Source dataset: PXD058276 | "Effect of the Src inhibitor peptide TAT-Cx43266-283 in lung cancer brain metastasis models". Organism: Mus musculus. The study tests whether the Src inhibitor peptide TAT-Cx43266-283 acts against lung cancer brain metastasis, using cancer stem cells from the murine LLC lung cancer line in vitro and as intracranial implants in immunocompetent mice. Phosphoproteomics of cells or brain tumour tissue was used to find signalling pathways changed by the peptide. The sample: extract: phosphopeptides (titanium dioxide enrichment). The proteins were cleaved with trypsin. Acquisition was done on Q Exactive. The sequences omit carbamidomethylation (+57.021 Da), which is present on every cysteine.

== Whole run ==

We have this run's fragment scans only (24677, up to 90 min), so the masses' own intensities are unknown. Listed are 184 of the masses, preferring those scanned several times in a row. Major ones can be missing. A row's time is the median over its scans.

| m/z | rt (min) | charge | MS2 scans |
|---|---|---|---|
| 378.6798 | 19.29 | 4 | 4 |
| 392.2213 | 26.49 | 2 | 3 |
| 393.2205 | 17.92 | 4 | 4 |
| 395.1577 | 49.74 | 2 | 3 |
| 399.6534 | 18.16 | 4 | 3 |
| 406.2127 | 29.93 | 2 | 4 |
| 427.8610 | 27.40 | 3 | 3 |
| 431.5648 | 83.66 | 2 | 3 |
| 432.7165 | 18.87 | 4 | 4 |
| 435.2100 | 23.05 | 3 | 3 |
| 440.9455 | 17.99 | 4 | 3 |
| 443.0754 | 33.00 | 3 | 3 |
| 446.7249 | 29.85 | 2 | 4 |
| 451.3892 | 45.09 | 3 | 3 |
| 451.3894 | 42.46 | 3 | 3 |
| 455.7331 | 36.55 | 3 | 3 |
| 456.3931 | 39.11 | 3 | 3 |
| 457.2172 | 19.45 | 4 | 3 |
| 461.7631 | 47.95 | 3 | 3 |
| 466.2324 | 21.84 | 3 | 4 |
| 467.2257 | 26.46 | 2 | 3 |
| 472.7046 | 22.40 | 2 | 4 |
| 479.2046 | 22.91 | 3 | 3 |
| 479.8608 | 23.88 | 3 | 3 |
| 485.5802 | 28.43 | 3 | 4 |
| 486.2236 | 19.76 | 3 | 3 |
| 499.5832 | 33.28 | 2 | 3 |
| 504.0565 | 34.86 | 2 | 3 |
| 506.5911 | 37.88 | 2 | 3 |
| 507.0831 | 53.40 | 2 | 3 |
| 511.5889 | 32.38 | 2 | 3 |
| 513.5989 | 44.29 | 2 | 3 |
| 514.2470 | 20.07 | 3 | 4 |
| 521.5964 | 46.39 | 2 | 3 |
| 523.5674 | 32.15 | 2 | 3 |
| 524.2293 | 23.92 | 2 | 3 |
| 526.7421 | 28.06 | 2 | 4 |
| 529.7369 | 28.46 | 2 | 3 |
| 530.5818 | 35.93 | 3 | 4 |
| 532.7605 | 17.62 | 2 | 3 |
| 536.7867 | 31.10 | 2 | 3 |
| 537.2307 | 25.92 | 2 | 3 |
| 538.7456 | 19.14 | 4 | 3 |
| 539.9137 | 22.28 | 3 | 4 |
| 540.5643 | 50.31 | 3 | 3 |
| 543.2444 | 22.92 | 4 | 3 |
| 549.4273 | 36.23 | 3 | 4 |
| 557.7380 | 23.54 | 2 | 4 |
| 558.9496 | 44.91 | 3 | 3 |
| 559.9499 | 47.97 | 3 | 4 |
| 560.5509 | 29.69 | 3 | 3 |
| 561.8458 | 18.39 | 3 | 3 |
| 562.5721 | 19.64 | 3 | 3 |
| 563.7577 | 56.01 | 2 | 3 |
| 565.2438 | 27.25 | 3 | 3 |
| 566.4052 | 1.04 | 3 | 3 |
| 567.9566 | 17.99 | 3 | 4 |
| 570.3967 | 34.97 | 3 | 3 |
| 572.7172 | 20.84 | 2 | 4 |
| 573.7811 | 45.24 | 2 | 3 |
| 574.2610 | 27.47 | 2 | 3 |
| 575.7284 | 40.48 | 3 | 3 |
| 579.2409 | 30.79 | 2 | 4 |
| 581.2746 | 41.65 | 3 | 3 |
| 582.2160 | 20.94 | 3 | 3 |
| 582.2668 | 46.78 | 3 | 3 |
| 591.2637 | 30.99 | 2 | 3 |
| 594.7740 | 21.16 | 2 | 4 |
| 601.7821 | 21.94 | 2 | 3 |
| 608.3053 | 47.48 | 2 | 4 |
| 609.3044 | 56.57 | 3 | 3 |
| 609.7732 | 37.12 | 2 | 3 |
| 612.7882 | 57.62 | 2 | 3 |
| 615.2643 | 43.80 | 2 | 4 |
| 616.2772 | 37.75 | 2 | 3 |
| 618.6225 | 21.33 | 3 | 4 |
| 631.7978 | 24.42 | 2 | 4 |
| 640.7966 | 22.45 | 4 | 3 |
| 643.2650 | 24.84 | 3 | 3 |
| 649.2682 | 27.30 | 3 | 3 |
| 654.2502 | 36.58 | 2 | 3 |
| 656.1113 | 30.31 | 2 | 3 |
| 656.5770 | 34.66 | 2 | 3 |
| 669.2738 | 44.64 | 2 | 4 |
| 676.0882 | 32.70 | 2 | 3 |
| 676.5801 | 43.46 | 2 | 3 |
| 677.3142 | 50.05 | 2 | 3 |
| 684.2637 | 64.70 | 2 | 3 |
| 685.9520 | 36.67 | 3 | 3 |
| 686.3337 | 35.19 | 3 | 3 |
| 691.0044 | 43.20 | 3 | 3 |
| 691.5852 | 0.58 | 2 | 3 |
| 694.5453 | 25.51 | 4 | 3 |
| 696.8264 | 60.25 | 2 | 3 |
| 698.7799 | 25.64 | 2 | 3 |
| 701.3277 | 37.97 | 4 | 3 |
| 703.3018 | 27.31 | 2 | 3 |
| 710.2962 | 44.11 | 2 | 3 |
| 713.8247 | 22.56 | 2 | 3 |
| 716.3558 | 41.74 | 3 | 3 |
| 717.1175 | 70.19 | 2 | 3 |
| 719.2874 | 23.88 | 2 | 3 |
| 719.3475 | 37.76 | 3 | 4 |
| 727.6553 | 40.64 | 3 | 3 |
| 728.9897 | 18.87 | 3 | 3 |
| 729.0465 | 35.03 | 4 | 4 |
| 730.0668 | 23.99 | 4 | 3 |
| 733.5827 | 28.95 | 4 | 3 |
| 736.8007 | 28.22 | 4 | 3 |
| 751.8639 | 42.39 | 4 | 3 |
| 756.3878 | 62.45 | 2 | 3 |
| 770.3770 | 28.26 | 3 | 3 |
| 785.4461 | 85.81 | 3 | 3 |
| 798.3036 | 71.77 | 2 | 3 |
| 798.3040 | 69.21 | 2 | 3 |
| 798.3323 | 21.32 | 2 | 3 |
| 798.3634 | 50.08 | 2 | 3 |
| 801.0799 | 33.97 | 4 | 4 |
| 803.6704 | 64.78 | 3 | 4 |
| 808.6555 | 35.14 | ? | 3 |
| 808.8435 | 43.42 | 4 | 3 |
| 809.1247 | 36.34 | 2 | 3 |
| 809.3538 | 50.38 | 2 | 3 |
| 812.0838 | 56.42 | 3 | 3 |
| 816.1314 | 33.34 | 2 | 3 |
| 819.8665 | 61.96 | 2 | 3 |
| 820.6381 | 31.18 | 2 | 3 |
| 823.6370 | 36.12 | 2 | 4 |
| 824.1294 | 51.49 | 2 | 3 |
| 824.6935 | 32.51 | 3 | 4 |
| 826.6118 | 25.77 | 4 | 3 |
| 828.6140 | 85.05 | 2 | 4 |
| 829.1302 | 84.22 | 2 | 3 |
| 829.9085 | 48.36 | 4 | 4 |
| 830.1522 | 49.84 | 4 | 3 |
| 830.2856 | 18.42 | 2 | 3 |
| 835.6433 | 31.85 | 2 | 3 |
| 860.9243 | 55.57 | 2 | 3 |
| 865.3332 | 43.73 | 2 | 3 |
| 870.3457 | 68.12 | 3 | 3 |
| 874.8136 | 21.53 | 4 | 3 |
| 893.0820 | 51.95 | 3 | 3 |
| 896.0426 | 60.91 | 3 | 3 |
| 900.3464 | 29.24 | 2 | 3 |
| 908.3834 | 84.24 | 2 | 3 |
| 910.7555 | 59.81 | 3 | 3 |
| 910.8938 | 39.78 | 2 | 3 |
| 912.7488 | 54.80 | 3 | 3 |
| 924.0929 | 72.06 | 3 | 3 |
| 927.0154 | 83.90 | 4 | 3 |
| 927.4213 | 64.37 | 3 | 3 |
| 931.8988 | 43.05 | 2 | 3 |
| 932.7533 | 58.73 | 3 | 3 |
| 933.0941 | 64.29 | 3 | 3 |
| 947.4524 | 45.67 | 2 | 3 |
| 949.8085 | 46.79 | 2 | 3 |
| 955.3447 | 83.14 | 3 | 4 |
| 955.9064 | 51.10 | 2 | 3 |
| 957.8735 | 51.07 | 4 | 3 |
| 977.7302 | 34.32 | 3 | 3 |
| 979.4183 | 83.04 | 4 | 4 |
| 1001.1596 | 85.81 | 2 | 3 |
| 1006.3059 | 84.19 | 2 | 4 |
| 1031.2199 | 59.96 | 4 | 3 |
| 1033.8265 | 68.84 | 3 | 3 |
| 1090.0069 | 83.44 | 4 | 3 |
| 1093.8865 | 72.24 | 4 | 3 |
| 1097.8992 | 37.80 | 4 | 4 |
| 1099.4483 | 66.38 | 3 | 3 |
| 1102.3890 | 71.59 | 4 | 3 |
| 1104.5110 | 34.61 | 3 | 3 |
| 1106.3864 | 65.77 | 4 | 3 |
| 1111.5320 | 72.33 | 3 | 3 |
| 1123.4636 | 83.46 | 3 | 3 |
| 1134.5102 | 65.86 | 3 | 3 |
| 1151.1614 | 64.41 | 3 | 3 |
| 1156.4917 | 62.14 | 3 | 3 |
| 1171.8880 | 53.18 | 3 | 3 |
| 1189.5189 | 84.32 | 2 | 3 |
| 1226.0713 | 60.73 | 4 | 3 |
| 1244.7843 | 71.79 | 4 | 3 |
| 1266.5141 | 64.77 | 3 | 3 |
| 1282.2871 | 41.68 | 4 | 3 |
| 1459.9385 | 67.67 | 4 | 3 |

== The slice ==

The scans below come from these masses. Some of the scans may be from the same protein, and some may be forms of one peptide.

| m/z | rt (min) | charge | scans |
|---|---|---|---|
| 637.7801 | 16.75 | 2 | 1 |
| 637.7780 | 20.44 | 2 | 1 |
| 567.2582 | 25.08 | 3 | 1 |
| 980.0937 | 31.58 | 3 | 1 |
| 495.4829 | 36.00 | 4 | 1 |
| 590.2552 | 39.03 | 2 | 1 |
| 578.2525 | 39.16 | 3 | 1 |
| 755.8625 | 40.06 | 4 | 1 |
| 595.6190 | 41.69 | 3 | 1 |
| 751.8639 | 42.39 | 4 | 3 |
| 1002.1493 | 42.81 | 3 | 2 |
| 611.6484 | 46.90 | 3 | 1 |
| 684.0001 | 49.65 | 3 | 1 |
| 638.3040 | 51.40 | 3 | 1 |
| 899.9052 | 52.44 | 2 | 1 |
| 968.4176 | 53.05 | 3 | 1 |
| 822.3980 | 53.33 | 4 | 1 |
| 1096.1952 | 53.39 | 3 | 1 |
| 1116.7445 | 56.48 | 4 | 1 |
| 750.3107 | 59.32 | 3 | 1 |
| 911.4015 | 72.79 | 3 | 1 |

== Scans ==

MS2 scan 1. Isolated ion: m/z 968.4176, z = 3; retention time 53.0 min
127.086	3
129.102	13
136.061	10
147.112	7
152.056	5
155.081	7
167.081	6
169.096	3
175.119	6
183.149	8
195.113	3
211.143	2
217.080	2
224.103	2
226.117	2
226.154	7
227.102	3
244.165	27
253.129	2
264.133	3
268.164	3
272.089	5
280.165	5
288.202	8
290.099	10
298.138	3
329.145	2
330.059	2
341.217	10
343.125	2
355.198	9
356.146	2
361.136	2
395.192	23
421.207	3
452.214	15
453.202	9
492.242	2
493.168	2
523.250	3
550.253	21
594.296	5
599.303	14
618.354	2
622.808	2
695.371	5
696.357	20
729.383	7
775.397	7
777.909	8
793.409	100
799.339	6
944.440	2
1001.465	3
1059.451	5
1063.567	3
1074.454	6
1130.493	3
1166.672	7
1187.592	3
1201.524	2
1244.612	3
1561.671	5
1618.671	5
Top candidate: SSDAPFGHQFSEEAAGPLS(ph)DPPPEEPK
Confidence: 0.90
Peak labels:
mz,ion
147.112,y1
244.165,y2
599.303,y5
696.357,y6
793.409,y7
290.099,b3
361.136,b4
799.339,b8
1074.454,b10
1561.671,b15
1618.671,b16
129.102,y1-H2O
226.154,y2-H2O
355.198,y3-H2O
775.397,y7-H2O
1187.592,y11-H3PO4
594.296,y11-H3PO4++
1244.612,y12-H3PO4
622.808,y12-H3PO4++
272.089,b3-H2O
343.125,b4-H2O
127.086,int. GP-CO
155.081,int. GP
169.096,int. AP
183.149,int. PL-CO
195.113,int. PP
211.143,int. PL
217.080,int. SE
226.117,int. AGP
227.102,int. PE
268.164,int. GPL
329.145,int. EAAG
356.146,int. PEE
421.207,int. PPPE
453.202,int. PPEE
493.168,int. PLS(ph)D
550.253,int. PPPEE

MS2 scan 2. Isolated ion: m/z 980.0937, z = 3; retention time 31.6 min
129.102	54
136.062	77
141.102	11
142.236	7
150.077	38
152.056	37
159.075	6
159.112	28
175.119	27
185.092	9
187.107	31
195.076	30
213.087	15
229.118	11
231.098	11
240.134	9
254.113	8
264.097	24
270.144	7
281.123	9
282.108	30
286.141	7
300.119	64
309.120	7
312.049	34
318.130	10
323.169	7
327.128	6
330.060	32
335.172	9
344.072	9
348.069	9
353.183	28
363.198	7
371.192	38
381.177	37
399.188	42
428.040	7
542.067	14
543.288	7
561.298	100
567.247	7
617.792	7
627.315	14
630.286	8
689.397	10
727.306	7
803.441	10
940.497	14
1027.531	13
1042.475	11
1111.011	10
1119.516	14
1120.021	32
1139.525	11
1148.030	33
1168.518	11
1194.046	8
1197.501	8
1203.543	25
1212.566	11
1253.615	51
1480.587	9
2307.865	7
Top candidate: ETSVEGPGGSSELSSNS(ph)PESHNKPTTSR
Confidence: 0.60
Other contenders: ETSVEGPGGSSELS(ph)SNSPESHNKPTTSR 0.15; ETSVEGPGGSSELSS(ph)NSPESHNKPTTSR 0.10; ETSVEGPGGS(ph)SELSSNSPESHNKPTTSR 0.05
Too few site-determining ions to place the modification firmly.
Peak labels (first sequence):
mz,ion
175.119,y1
363.198,y3
561.298,y5
689.397,y6
803.441,y7
940.497,y8
1027.531,y9
1253.615,y11
627.315,y11++
1168.518,y22++
231.098,b2
318.130,b3
543.288,y5-H2O
1042.475,y20-H3PO4++
1119.516,y22-H3PO4++
1148.030,y23-H3PO4++
1212.566,y24-H3PO4++
213.087,b2-H2O
300.119,b3-H2O
399.188,b4-H2O
286.141,int. VEG
1120.021,y22-H3PO4++ 13C

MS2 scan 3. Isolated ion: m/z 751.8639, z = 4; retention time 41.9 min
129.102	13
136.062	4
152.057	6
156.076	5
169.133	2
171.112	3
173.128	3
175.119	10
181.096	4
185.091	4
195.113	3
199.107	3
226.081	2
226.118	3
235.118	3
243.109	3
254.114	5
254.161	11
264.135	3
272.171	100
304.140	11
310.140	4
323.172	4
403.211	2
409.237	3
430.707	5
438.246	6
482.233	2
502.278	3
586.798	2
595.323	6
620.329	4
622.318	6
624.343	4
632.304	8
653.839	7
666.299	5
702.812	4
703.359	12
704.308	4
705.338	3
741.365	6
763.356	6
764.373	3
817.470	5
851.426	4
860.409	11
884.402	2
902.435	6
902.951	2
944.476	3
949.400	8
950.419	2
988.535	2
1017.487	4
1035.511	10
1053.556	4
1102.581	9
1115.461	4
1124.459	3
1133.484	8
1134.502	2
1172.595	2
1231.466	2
Top candidate: RPTTPAPT(ph)PTTPPQPPDPSKPPPGPMQH
Confidence: 0.35
Other contenders: RPTT(ph)PAPTPTTPPQPPDPSKPPPGPMQH 0.25; RPTTPAPTPTT(ph)PPQPPDPSKPPPGPMQH 0.15; RPT(ph)TPAPTPTTPPQPPDPSKPPPGPMQH 0.05
Too few site-determining ions to place the modification firmly.
Peak labels (first sequence):
mz,ion
156.076,y1
666.299,y6
763.356,y7
860.409,y8
430.707,y8++
1172.595,y11
586.798,y11++
741.365,y14++
902.435,y17++
254.161,b2
624.343,b6
438.246,b4-H2O
884.402,b8-H2O

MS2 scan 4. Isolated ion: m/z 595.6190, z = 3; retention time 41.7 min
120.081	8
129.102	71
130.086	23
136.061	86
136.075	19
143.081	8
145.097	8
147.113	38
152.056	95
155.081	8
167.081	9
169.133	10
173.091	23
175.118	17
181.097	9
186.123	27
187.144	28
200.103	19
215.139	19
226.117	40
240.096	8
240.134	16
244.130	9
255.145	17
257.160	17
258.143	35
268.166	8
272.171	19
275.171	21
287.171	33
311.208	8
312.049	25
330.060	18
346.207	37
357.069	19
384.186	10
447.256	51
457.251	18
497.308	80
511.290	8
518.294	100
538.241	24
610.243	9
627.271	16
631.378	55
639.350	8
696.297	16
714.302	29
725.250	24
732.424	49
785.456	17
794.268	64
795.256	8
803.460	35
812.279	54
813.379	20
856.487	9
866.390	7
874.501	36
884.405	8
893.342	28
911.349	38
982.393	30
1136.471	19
Top candidate: KGS(ph)EQDSVAATLATAQK
Confidence: 0.99
Peak labels:
mz,ion
147.113,y1
275.171,y2
346.207,y3
447.256,y4
518.294,y5
631.378,y6
732.424,y7
803.460,y8
874.501,y9
186.123,b2
725.250,b6
812.279,b7
911.349,b8
982.393,b9
129.102,y1-H2O
130.086,y1-NH3
257.160,y2-H2O
258.143,y2-NH3
785.456,y8-H2O
856.487,y9-H2O
255.145,b3-H3PO4
384.186,b4-H3PO4
627.271,b6-H3PO4
714.302,b7-H3PO4
794.268,b7-H2O
795.256,b7-NH3
813.379,b8-H3PO4
893.342,b8-H2O
884.405,b9-H3PO4
1136.471,b11-H2O
143.081,int. AA
145.097,int. AT-CO
155.081,int. AT-H2O
173.091,int. AT
187.144,int. TL-CO
200.103,int. AQ
215.139,int. TL
226.117,int. AAT-H2O
244.130,int. AAT

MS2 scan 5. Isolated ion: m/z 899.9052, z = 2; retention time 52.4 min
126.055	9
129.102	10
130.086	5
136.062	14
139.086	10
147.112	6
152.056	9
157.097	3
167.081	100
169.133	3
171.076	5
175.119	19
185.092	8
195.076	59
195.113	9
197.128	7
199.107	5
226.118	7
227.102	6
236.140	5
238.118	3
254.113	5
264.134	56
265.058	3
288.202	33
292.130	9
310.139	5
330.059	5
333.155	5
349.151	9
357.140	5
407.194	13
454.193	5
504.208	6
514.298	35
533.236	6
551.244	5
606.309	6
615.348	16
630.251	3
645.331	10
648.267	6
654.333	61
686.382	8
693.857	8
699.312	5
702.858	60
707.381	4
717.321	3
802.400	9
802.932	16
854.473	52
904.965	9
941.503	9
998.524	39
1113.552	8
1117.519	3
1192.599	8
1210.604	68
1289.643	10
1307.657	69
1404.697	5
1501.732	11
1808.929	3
Top candidate: not identified

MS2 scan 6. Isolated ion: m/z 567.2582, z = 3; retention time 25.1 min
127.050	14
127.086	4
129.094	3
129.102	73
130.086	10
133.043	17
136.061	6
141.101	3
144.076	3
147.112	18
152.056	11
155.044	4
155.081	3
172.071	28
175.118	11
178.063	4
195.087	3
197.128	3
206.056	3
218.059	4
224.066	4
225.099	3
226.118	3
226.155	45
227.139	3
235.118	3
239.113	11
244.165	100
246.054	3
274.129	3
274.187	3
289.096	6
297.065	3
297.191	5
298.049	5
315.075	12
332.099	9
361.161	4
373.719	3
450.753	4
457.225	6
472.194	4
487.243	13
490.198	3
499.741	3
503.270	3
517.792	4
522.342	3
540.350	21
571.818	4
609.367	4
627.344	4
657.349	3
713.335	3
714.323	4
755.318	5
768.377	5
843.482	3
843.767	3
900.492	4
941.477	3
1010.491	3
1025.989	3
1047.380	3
Top candidate: NGCQLEGPHS(ph)PAKPK
Confidence: 0.99
Peak labels:
mz,ion
147.112,y1
244.165,y2
540.350,y5
499.741,y9++
172.071,b2
332.099,b3
129.102,y1-H2O
130.086,y1-NH3
226.155,y2-H2O
227.139,y2-NH3
609.367,y6-H3PO4
373.719,y7-H3PO4++
843.482,y8-H3PO4
450.753,y9-H3PO4++
571.818,y11-H3PO4++
155.044,b2-NH3
315.075,b3-NH3
144.076,a2
127.086,int. GP-CO
155.081,int. GP
218.059,int. GC
235.118,int. PH
289.096,int. CQ
297.191,int. PAK
133.043,immonium C(cam)

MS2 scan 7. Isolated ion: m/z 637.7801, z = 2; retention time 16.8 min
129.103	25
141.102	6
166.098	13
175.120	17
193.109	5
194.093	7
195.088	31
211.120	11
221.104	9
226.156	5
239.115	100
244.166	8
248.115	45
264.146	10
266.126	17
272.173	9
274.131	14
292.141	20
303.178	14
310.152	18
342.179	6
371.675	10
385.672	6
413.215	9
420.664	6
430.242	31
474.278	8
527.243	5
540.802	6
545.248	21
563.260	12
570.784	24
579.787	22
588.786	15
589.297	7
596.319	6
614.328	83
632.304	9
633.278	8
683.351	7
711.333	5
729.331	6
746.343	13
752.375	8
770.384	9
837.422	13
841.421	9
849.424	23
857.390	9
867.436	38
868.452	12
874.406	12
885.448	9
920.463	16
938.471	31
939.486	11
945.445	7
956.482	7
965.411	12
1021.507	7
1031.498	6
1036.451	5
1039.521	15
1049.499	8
Top candidate: HTAPSS(ph)PSPGTR
Confidence: 0.95
Peak labels:
mz,ion
175.120,y1
430.242,y4
614.328,y6
965.411,y9
1036.451,y10
239.115,b2
310.152,b3
413.215,y4-NH3
596.319,y6-H2O
683.351,y7-H3PO4
342.179,y7-H3PO4++
770.384,y8-H3PO4
867.436,y9-H3PO4
938.471,y10-H3PO4
1039.521,y11-H3PO4
221.104,b2-H2O
292.141,b3-H2O
563.260,b6-H3PO4
211.120,a2

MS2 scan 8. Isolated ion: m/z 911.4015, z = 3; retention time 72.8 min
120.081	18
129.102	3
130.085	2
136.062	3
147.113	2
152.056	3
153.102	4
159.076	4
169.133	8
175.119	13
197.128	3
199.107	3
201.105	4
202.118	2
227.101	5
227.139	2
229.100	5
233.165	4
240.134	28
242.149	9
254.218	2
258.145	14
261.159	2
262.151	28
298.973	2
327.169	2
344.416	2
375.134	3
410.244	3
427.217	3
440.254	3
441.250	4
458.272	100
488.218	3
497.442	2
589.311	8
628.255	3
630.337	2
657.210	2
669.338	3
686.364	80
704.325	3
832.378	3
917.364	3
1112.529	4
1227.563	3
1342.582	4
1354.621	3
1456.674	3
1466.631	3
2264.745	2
Top candidate: ASVLQMDSSIFLDDDS(ph)NQPMPVSR
Confidence: 0.98
Peak labels:
mz,ion
175.119,y1
262.151,y2
458.272,y4
589.311,y5
686.364,y6
159.076,b2
258.145,b3
832.378,b8
669.338,y6-NH3
240.134,b3-H2O
169.133,int. PV-CO
197.128,int. PV
201.105,int. PM-CO
229.100,int. PM
233.165,int. IF-CO
242.149,int. LQ
261.159,int. IF
375.134,int. QMD
488.218,int. LQMD
120.081,immonium F

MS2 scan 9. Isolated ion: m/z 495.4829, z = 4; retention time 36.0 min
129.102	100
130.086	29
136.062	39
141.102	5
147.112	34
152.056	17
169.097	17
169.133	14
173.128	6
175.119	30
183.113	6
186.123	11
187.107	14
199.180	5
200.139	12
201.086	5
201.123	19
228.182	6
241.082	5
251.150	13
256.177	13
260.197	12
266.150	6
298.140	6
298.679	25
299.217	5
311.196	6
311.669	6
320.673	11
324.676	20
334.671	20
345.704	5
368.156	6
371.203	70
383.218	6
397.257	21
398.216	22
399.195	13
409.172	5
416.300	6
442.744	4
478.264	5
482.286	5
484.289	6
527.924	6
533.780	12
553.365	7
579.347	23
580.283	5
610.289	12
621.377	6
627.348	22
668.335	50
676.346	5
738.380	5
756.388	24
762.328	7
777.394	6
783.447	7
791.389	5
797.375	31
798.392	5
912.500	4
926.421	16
Top candidate: RVDLS(ph)DEEAKETEHLK
Confidence: 0.99
Peak labels:
mz,ion
147.112,y1
260.197,y2
397.257,y3
627.348,y5
756.388,y6
442.744,y7++
478.264,y8++
256.177,b2
371.203,b3
484.289,b4
129.102,y1-H2O
130.086,y1-NH3
738.380,y6-H2O
533.780,y9-H2O++
668.335,b6-H3PO4
334.671,b6-H3PO4++
797.375,b7-H3PO4
399.195,b7-H3PO4++
926.421,b8-H3PO4
228.182,a2
200.139,int. AK
201.086,int. EA
251.150,int. HL
368.156,int. TEH

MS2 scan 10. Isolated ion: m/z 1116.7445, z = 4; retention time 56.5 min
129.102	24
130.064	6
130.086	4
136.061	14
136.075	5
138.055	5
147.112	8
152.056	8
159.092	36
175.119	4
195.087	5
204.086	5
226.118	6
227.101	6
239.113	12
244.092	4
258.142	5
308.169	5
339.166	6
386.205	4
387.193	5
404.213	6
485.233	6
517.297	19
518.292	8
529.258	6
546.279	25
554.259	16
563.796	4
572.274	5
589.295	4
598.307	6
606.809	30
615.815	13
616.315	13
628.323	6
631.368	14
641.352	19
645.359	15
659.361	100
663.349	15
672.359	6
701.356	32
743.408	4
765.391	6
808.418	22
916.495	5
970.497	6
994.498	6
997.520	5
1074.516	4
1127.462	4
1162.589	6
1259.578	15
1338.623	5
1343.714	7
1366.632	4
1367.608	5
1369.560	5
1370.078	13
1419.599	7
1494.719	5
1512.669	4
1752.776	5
Top candidate: THGHLIPTGTQSLWVGNS(ph)DEDEEQEEKNEEWYQLQEK
Confidence: 0.85
Peak labels:
mz,ion
147.112,y1
404.213,y3
517.297,y4
645.359,y5
808.418,y6
994.498,y7
1366.632,y10
1494.719,y11
1752.776,y13
239.113,b2
546.279,b5
659.361,b6
615.815,b12++
1343.714,b13
672.359,b13++
765.391,b14++
129.102,y1-H2O
130.086,y1-NH3
258.142,y2-H2O
386.205,y3-H2O
387.193,y3-NH3
628.323,y5-NH3
1369.560,y22-H3PO4++
641.352,b6-H2O
997.520,b10-H2O
606.809,b12-H2O++
663.349,b13-H2O++
631.368,a6
195.087,int. HG
244.092,int. NE
308.169,int. GHL
485.233,int. PTGTQ
136.075,immonium Y
159.092,immonium W
616.315,b12++ 13C

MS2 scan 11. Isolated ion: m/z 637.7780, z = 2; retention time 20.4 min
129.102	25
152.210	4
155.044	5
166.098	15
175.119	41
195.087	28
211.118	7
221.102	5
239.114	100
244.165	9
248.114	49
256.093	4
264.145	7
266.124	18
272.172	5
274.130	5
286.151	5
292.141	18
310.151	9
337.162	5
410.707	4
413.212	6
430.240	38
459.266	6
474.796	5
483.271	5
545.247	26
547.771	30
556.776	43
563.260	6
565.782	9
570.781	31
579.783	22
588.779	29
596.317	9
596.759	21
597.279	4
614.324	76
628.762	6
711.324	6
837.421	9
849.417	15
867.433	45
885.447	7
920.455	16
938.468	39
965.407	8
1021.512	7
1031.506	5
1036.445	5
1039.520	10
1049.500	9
Same precursor as scan 7, but 4 min later. The peaks in common include scan 7's b2, b3, y1, y4, y6, y9 and y10.
Top candidate: HTAPSS(ph)PSPGTR
Confidence: 0.80
Other contenders: HTAPS(ph)SPSPGTR 0.15
Too few site-determining ions to place the modification firmly.
Peak labels (first sequence):
mz,ion
175.119,y1
430.240,y4
614.324,y6
965.407,y9
1036.445,y10
239.114,b2
310.151,b3
413.212,y4-NH3
596.317,y6-H2O
867.433,y9-H3PO4
938.468,y10-H3PO4
1039.520,y11-H3PO4
221.102,b2-H2O
292.141,b3-H2O
563.260,b6-H3PO4
211.118,a2

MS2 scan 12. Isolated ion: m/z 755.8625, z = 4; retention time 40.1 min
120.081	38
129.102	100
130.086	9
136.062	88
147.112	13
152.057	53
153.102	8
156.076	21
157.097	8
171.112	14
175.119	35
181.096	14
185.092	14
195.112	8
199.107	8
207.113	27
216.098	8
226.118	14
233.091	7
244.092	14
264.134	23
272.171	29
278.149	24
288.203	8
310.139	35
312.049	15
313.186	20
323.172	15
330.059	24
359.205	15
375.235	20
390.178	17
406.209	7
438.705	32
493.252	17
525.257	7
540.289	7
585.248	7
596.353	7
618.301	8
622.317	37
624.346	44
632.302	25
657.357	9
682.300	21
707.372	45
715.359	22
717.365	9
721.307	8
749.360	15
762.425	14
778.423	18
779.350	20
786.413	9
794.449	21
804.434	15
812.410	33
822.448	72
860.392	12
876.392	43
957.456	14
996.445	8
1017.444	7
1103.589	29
Top candidate: RPTTPAPTPTT(ph)PPQPPDPSKPPPGPM(ox)QH
Confidence: 0.65
Other contenders: RPTTPAPTPT(ph)TPPQPPDPSKPPPGPM(ox)QH 0.20
Too few site-determining ions to place the modification firmly.
Peak labels (first sequence):
mz,ion
156.076,y1
585.248,y5
682.300,y6
779.350,y7
390.178,y7++
438.705,y8++
749.360,y14++
624.346,b6
822.448,b8
618.301,y6-CH4SO
812.410,y8-CH4SO
717.365,y14-CH4SO++
804.434,b8-H2O
1103.589,b11-H3PO4
596.353,a6
794.449,a8
310.139,int. PPD
313.186,int. PSK
323.172,int. PPQ
622.317,int. PPDPSK
632.302,int. PPQPPD

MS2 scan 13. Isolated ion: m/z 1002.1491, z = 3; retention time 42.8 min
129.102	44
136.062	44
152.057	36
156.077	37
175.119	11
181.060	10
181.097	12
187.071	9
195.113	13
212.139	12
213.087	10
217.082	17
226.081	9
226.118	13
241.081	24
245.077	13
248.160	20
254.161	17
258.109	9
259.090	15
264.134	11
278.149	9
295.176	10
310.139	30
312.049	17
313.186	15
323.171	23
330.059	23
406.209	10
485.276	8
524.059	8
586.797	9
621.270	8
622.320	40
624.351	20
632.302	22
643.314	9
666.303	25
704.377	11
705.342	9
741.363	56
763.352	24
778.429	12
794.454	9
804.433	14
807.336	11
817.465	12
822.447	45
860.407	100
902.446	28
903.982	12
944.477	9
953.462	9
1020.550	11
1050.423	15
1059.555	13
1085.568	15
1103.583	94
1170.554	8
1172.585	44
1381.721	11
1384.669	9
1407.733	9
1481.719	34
Top candidate: RPTTPAPTPTT(ph)PPQPPDPSKPPPGPMQH
Confidence: 0.90
Peak labels:
mz,ion
156.077,y1
666.303,y6
763.352,y7
860.407,y8
1172.585,y11
586.797,y11++
1384.669,y13
1481.719,y14
741.363,y14++
902.446,y17++
254.161,b2
624.351,b6
822.447,b8
1020.550,b10
704.377,b7-NH3
804.433,b8-H2O
1103.583,b11-H3PO4
794.454,a8
195.113,int. PP
213.087,int. PD
226.118,int. PQ
295.176,int. PSK-H2O
310.139,int. PPD
313.186,int. PSK
323.171,int. PPQ
622.320,int. PPDPSK
632.302,int. PPQPPD

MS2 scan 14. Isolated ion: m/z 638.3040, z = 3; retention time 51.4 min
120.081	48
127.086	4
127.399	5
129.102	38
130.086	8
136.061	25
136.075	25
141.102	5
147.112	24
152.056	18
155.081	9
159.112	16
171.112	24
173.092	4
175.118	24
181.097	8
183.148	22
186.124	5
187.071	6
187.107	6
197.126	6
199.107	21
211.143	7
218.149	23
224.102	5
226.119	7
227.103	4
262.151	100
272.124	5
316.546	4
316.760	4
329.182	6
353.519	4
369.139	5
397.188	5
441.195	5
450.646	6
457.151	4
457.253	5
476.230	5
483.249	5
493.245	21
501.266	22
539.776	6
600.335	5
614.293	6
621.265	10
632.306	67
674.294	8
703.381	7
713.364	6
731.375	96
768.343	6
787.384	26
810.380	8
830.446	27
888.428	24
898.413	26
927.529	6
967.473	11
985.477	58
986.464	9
Top candidate: KGESVMVVPTLS(ph)EEEAK
Confidence: 0.95
Peak labels:
mz,ion
147.112,y1
218.149,y2
476.230,y4
186.124,b2
501.266,b5
632.306,b6
731.375,b7
830.446,b8
129.102,y1-H2O
130.086,y1-NH3
329.182,y3-H2O
674.294,y6-H3PO4
787.384,y7-H3PO4
888.428,y8-H3PO4
985.477,y9-H3PO4
493.245,y9-H3PO4++
483.249,b5-H2O
614.293,b6-H2O
713.364,b7-H2O
703.381,a7
159.112,int. SV-CO
171.112,int. PT-CO
181.097,int. PT-H2O
187.071,int. GE
187.107,int. SV
197.126,int. VP
199.107,int. PT

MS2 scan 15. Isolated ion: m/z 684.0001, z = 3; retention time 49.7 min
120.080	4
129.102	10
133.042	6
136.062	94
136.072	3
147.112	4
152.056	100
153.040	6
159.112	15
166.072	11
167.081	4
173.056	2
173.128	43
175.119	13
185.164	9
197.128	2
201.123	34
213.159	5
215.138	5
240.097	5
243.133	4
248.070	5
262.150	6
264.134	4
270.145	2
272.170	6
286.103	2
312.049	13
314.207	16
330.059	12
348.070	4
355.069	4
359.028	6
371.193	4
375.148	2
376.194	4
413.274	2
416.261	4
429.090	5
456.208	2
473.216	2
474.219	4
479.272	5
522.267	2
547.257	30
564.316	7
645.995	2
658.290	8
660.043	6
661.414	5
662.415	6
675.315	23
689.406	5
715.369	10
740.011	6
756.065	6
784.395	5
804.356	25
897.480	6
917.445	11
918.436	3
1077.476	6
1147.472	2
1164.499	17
Top candidate: TVLVASDTVSCLEQGNNSR
Confidence: 0.99
Peak labels:
mz,ion
175.119,y1
262.150,y2
376.194,y3
547.257,y5
675.315,y6
804.356,y7
917.445,y8
1077.476,y9
1164.499,y10
201.123,b2
314.207,b3
413.274,b4
658.290,y6-NH3
1147.472,y10-NH3
173.128,a2
371.193,int. LEQ
375.148,int. ASDT
133.042,immonium C(cam)

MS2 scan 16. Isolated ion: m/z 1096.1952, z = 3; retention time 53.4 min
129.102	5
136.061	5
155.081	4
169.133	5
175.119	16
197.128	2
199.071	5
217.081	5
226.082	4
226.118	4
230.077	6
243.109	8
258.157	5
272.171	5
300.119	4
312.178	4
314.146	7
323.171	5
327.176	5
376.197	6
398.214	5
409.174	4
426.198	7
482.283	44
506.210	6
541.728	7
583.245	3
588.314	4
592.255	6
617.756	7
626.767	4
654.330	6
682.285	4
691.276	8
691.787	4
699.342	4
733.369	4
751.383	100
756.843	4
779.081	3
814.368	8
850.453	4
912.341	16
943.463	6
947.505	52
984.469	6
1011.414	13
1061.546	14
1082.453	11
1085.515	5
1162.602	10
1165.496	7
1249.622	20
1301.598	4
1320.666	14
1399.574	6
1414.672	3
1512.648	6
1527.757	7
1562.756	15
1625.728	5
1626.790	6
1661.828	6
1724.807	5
Top candidate: RTS(ph)AETADVATSELLVNQASTNPVPGDGLHR
Confidence: 0.85
Other contenders: RTSAET(ph)ADVATSELLVNQASTNPVPGDGLHR 0.05; RT(ph)SAETADVATSELLVNQASTNPVPGDGLHR 0.05
Too few site-determining ions to place the modification firmly.
Peak labels (first sequence):
mz,ion
175.119,y1
312.178,y2
482.283,y4
654.330,y6
751.383,y7
376.197,y7++
850.453,y8
947.505,y9
1061.546,y10
1162.602,y11
1249.622,y12
1320.666,y13
1562.756,y15
1661.828,y16
258.157,b2
912.341,b8
1011.414,b9
506.210,b9++
1082.453,b10
541.728,b10++
592.255,b11++
1399.574,b13
1512.648,b14
1625.728,b15
1724.807,b16
733.369,y7-H2O
327.176,b3-H3PO4
398.214,b4-H3PO4
699.342,b7-H3PO4
814.368,b8-H3PO4
984.469,b10-H3PO4
1085.515,b11-H3PO4
1165.496,b11-H2O
583.245,b11-H2O++
626.767,b12-H2O++
1301.598,b13-H3PO4
691.276,b13-H2O++
1414.672,b14-H3PO4
1527.757,b15-H3PO4
155.081,int. PG
169.133,int. PV-CO
197.128,int. PV
199.071,int. SE-H2O
217.081,int. SE
230.077,int. GDG
243.109,int. NQ
314.146,int. NQA

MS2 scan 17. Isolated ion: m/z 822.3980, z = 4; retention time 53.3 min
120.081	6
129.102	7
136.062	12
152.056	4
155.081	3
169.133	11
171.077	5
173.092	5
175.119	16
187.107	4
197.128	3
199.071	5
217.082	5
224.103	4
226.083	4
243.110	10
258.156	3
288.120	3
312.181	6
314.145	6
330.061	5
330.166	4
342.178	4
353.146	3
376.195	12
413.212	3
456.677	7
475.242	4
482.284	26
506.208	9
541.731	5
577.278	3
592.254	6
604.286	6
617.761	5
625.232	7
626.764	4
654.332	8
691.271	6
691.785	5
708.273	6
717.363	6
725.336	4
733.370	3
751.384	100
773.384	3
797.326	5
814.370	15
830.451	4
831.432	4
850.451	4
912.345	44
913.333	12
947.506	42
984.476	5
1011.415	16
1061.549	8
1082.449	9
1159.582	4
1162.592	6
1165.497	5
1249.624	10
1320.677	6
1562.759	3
The same neutral mass as scan 16, at another charge and at about the same time. Recurring here: that scan's y7++, y8, y9, y10, y11, y12, y13 and y15.
Top candidate: RTS(ph)AETADVATSELLVNQASTNPVPGDGLHR
Confidence: 0.95
Peak labels:
mz,ion
175.119,y1
312.181,y2
482.284,y4
654.332,y6
751.384,y7
376.195,y7++
850.451,y8
947.506,y9
1061.549,y10
1162.592,y11
1249.624,y12
1320.677,y13
1562.759,y15
831.432,y16++
258.156,b2
625.232,b5
797.326,b7
912.345,b8
456.677,b8++
1011.415,b9
506.208,b9++
1082.449,b10
541.731,b10++
592.254,b11++
733.370,y7-H2O
773.384,y15-NH3++
708.273,b6-H2O
814.370,b8-H3PO4
984.476,b10-H3PO4
1165.497,b11-H2O
626.764,b12-H2O++
691.785,b13-NH3++
155.081,int. PG
169.133,int. PV-CO
173.092,int. TA
197.128,int. PV
199.071,int. SE-H2O
217.082,int. SE
243.110,int. NQ
288.120,int. TAD
314.145,int. NQA
330.166,int. SEL
342.178,int. VNQ
413.212,int. VNQA

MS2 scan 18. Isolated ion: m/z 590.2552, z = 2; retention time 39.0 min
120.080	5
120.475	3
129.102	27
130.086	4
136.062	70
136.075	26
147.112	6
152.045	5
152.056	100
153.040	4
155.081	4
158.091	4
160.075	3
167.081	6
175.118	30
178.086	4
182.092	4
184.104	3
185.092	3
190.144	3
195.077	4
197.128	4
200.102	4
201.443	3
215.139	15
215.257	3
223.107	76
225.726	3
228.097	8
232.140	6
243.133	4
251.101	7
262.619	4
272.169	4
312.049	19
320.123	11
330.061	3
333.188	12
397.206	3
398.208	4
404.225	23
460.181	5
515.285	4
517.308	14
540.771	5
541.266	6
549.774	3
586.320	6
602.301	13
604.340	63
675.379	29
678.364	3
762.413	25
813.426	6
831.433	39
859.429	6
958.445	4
Top candidate: SYS(ph)SASLASAR
Confidence: 0.98
Peak labels:
mz,ion
175.118,y1
333.188,y3
404.225,y4
517.308,y5
604.340,y6
675.379,y7
762.413,y8
251.101,b2
158.091,y1-NH3
831.433,y9-H3PO4
320.123,b3-H3PO4
223.107,a2
541.266,parent-H3PO4++
136.075,immonium Y

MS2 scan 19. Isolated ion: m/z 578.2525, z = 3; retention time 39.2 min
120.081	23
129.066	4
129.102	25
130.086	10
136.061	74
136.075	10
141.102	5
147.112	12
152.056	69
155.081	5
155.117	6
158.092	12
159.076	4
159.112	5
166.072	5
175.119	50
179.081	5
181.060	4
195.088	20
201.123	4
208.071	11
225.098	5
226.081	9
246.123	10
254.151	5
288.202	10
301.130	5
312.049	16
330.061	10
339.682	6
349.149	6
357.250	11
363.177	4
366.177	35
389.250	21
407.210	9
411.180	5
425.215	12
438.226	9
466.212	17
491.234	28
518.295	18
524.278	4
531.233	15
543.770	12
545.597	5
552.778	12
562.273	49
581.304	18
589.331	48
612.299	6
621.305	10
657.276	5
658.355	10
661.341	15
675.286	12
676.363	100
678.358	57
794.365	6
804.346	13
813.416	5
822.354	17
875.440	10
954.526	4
Top candidate: (pyro)-QNS(ph)VHGSFHSAETLR
Confidence: 0.70
Other contenders: (pyro)-QNSVHGS(ph)FHSAETLR 0.30
Too few site-determining ions to place the modification firmly.
Peak labels (first sequence):
mz,ion
175.119,y1
288.202,y2
389.250,y3
518.295,y4
589.331,y5
676.363,y6
813.416,y7
407.210,y7++
552.778,y10++
621.305,y11++
226.081,b2
158.092,y1-NH3
658.355,y6-H2O
543.770,y10-H2O++
612.299,y11-H2O++
208.071,b2-H2O
531.233,b5-H3PO4
675.286,b7-H3PO4
822.354,b8-H3PO4
545.597,parent-H3PO4+++
120.081,immonium F

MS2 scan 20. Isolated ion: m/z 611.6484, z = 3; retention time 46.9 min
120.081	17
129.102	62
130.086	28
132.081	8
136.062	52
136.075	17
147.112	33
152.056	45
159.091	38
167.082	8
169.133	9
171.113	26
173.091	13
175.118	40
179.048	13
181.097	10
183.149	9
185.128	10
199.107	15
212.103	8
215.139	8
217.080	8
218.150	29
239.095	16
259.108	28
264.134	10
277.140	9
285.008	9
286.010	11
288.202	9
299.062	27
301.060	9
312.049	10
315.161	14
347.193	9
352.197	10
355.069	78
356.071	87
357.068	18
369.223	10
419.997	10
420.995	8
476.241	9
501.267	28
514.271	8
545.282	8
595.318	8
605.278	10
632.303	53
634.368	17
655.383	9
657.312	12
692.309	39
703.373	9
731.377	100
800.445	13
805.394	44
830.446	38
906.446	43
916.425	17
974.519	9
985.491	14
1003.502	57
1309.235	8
Relative to scan 14, the neutral mass is about 79.97 Da lighter. Shared peaks include scan 14's b5, b6, b7, b8, y1, y2 and y4.
Top candidate: KGESVMVVPTLSEEEAK
Confidence: 0.99
Peak labels:
mz,ion
147.112,y1
218.150,y2
347.193,y3
476.241,y4
605.278,y5
692.309,y6
805.394,y7
906.446,y8
1003.502,y9
501.267,b5
632.303,b6
731.377,b7
830.446,b8
129.102,y1-H2O
130.086,y1-NH3
985.491,y9-H2O
657.312,int. PTLSEE

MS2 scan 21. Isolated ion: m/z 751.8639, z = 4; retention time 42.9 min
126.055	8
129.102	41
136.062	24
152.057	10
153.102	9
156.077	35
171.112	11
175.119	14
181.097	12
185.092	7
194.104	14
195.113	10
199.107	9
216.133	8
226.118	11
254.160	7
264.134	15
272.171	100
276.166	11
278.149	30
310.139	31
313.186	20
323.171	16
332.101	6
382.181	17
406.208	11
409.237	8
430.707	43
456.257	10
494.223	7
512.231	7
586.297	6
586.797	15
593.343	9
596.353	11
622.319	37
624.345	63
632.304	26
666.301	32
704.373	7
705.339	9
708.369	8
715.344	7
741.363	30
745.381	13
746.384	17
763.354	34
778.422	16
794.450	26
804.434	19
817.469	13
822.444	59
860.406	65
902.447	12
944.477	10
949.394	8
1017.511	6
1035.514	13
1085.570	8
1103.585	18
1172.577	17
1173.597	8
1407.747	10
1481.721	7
The same neutral mass as scan 13, in a different charge state and at about the same time. Shared peaks include scan 13's y6, y7, y8, y11, y11++, y14, y14++ and y17++.
Top candidate: RPTTPAPTPTT(ph)PPQPPDPSKPPPGPMQH
Confidence: 0.65
Other contenders: RPTTPAPTPT(ph)TPPQPPDPSKPPPGPMQH 0.20
Too few site-determining ions to place the modification firmly.
Peak labels (first sequence):
mz,ion
156.077,y1
512.231,y4
666.301,y6
763.354,y7
382.181,y7++
860.406,y8
430.707,y8++
1172.577,y11
586.797,y11++
1481.721,y14
741.363,y14++
902.447,y17++
254.160,b2
456.257,b4
624.345,b6
822.444,b8
704.373,b7-NH3
804.434,b8-H2O
1103.585,b11-H3PO4
596.353,a6
794.450,a8
171.112,int. PT-CO
181.097,int. PT-H2O
185.092,int. PS
195.113,int. PP
199.107,int. PT
216.133,int. SK
226.118,int. PQ
310.139,int. PPD
313.186,int. PSK
323.171,int. PPQ
494.223,int. PPDPS
622.319,int. PPDPSK
632.304,int. PPQPPD

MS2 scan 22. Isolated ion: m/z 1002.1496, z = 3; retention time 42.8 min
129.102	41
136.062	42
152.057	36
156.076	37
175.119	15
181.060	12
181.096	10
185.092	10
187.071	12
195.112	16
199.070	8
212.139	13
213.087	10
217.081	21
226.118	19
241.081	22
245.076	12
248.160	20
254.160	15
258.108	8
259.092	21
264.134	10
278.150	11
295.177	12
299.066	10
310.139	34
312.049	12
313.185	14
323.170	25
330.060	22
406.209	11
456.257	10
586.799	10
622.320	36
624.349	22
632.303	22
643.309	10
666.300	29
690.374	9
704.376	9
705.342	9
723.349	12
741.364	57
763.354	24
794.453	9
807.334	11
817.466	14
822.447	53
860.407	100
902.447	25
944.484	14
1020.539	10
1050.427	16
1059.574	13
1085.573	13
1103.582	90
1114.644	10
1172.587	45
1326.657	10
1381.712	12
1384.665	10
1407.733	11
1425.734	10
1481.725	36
Same precursor as scan 13 and at about the same time. Recurring here: scan 13's y7, y8, y11, y11++, y13, y14, y14++ and y17++.
Top candidate: RPTTPAPTPTT(ph)PPQPPDPSKPPPGPMQH
Confidence: 0.85
Peak labels:
mz,ion
156.076,y1
666.300,y6
763.354,y7
860.407,y8
1172.587,y11
586.799,y11++
1384.665,y13
1481.725,y14
741.364,y14++
902.447,y17++
254.160,b2
456.257,b4
624.349,b6
822.447,b8
1020.539,b10
704.376,b7-NH3
1103.582,b11-H3PO4
1425.734,b14-H3PO4
794.453,a8
185.092,int. PS
195.112,int. PP
213.087,int. PD
226.118,int. PQ
295.177,int. PSK-H2O
310.139,int. PPD
313.185,int. PSK
323.170,int. PPQ
622.320,int. PPDPSK
632.303,int. PPQPPD

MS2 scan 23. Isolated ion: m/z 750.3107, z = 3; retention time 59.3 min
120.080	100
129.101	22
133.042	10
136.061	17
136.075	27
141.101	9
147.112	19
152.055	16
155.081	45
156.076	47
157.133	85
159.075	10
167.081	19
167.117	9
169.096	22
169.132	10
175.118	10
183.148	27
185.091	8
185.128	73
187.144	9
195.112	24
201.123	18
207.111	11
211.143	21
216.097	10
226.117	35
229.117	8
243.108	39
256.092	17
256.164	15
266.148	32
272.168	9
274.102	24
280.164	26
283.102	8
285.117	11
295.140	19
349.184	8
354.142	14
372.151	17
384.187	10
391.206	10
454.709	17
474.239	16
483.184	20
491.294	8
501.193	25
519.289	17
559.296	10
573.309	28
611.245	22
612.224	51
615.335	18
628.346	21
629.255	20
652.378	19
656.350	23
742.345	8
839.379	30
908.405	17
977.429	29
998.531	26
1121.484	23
Top candidate: ALASNTSFFSGCS(ph)PIQEESH
Confidence: 0.90
Peak labels:
mz,ion
156.076,y1
243.108,y2
372.151,y3
501.193,y4
629.255,y5
742.345,y6
839.379,y7
612.224,y10++
185.128,b2
256.164,b3
354.142,y3-H2O
483.184,y4-H2O
611.245,y5-H2O
908.405,y8-H3PO4
454.709,y8-H3PO4++
167.117,b2-H2O
157.133,a2
159.075,int. AS
183.148,int. PI-CO
211.143,int. PI
216.097,int. NT
120.080,immonium F
133.042,immonium C(cam)

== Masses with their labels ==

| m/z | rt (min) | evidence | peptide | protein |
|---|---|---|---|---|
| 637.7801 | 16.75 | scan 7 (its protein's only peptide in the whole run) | HTAPSS(ph)PSPGTR | Tgfbrap1 (rests on one peptide) |
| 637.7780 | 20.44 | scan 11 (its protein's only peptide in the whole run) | HTAPSS(ph)PSPGTR (site uncertain) | Tgfbrap1 (rests on one peptide) |
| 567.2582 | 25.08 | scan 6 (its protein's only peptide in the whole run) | NGCQLEGPHS(ph)PAKPK | Tspyl4 (rests on one peptide) |
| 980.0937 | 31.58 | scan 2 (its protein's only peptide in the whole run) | ETSVEGPGGSSELSSNS(ph)PESHNKPTTSR (site uncertain) | Xpc (rests on one peptide) |
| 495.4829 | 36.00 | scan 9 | RVDLS(ph)DEEAKETEHLK | Pold3 |
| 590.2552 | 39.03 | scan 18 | SYS(ph)SASLASAR | UPF0688 protein C1orf174 homolog (Q80WR5) |
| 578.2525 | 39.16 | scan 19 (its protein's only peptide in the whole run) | (pyro)-QNS(ph)VHGSFHSAETLR (site uncertain) | Bmp2k (rests on one peptide) |
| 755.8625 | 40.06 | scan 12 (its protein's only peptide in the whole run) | RPTTPAPTPTT(ph)PPQPPDPSKPPPGPM(ox)QH (site uncertain) | Ppp1r11 (rests on one peptide) |
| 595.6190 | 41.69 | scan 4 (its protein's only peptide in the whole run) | KGS(ph)EQDSVAATLATAQK | Cc2d1b (rests on one peptide) |
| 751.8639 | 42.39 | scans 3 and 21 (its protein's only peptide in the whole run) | RPTTPAPTPTT(ph)PPQPPDPSKPPPGPMQH (site uncertain) | Ppp1r11 (rests on one peptide) |
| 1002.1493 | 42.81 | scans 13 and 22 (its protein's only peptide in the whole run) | RPTTPAPTPTT(ph)PPQPPDPSKPPPGPMQH | Ppp1r11 (rests on one peptide) |
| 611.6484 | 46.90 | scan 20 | KGESVMVVPTLSEEEAK | Prdx6 |
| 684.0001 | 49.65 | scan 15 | TVLVASDTVSCLEQGNNSR | Kif4 |
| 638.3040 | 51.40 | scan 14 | KGESVMVVPTLS(ph)EEEAK | Prdx6 |
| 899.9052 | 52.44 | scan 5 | unknown | - |
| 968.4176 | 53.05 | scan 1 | SSDAPFGHQFSEEAAGPLS(ph)DPPPEEPK | Gpatch8 |
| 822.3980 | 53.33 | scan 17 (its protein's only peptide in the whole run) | RTS(ph)AETADVATSELLVNQASTNPVPGDGLHR | Toe1 (rests on one peptide) |
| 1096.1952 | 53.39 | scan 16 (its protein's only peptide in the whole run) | RTS(ph)AETADVATSELLVNQASTNPVPGDGLHR (site uncertain) | Toe1 (rests on one peptide) |
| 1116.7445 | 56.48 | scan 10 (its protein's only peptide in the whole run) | THGHLIPTGTQSLWVGNS(ph)DEDEEQEEKNEEWYQLQEK | Ankrd49 (rests on one peptide) |
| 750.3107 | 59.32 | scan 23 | ALASNTSFFSGCS(ph)PIQEESH | Kif4 |
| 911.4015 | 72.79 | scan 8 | ASVLQMDSSIFLDDDS(ph)NQPMPVSR | UPF0688 protein C1orf174 homolog (Q80WR5) |

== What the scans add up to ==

- Scans 8 and 18: 2 peptides of UPF0688 protein C1orf174 homolog (Q80WR5). These scans cover residues 20-30 and 165-188 of its 230 residues.
- Scans 15 and 23: 2 peptides of Chromosome-associated kinesin KIF4 (Kif4, P33174). These scans cover residues 181-199 and 1212-1231 of its 1231 residues.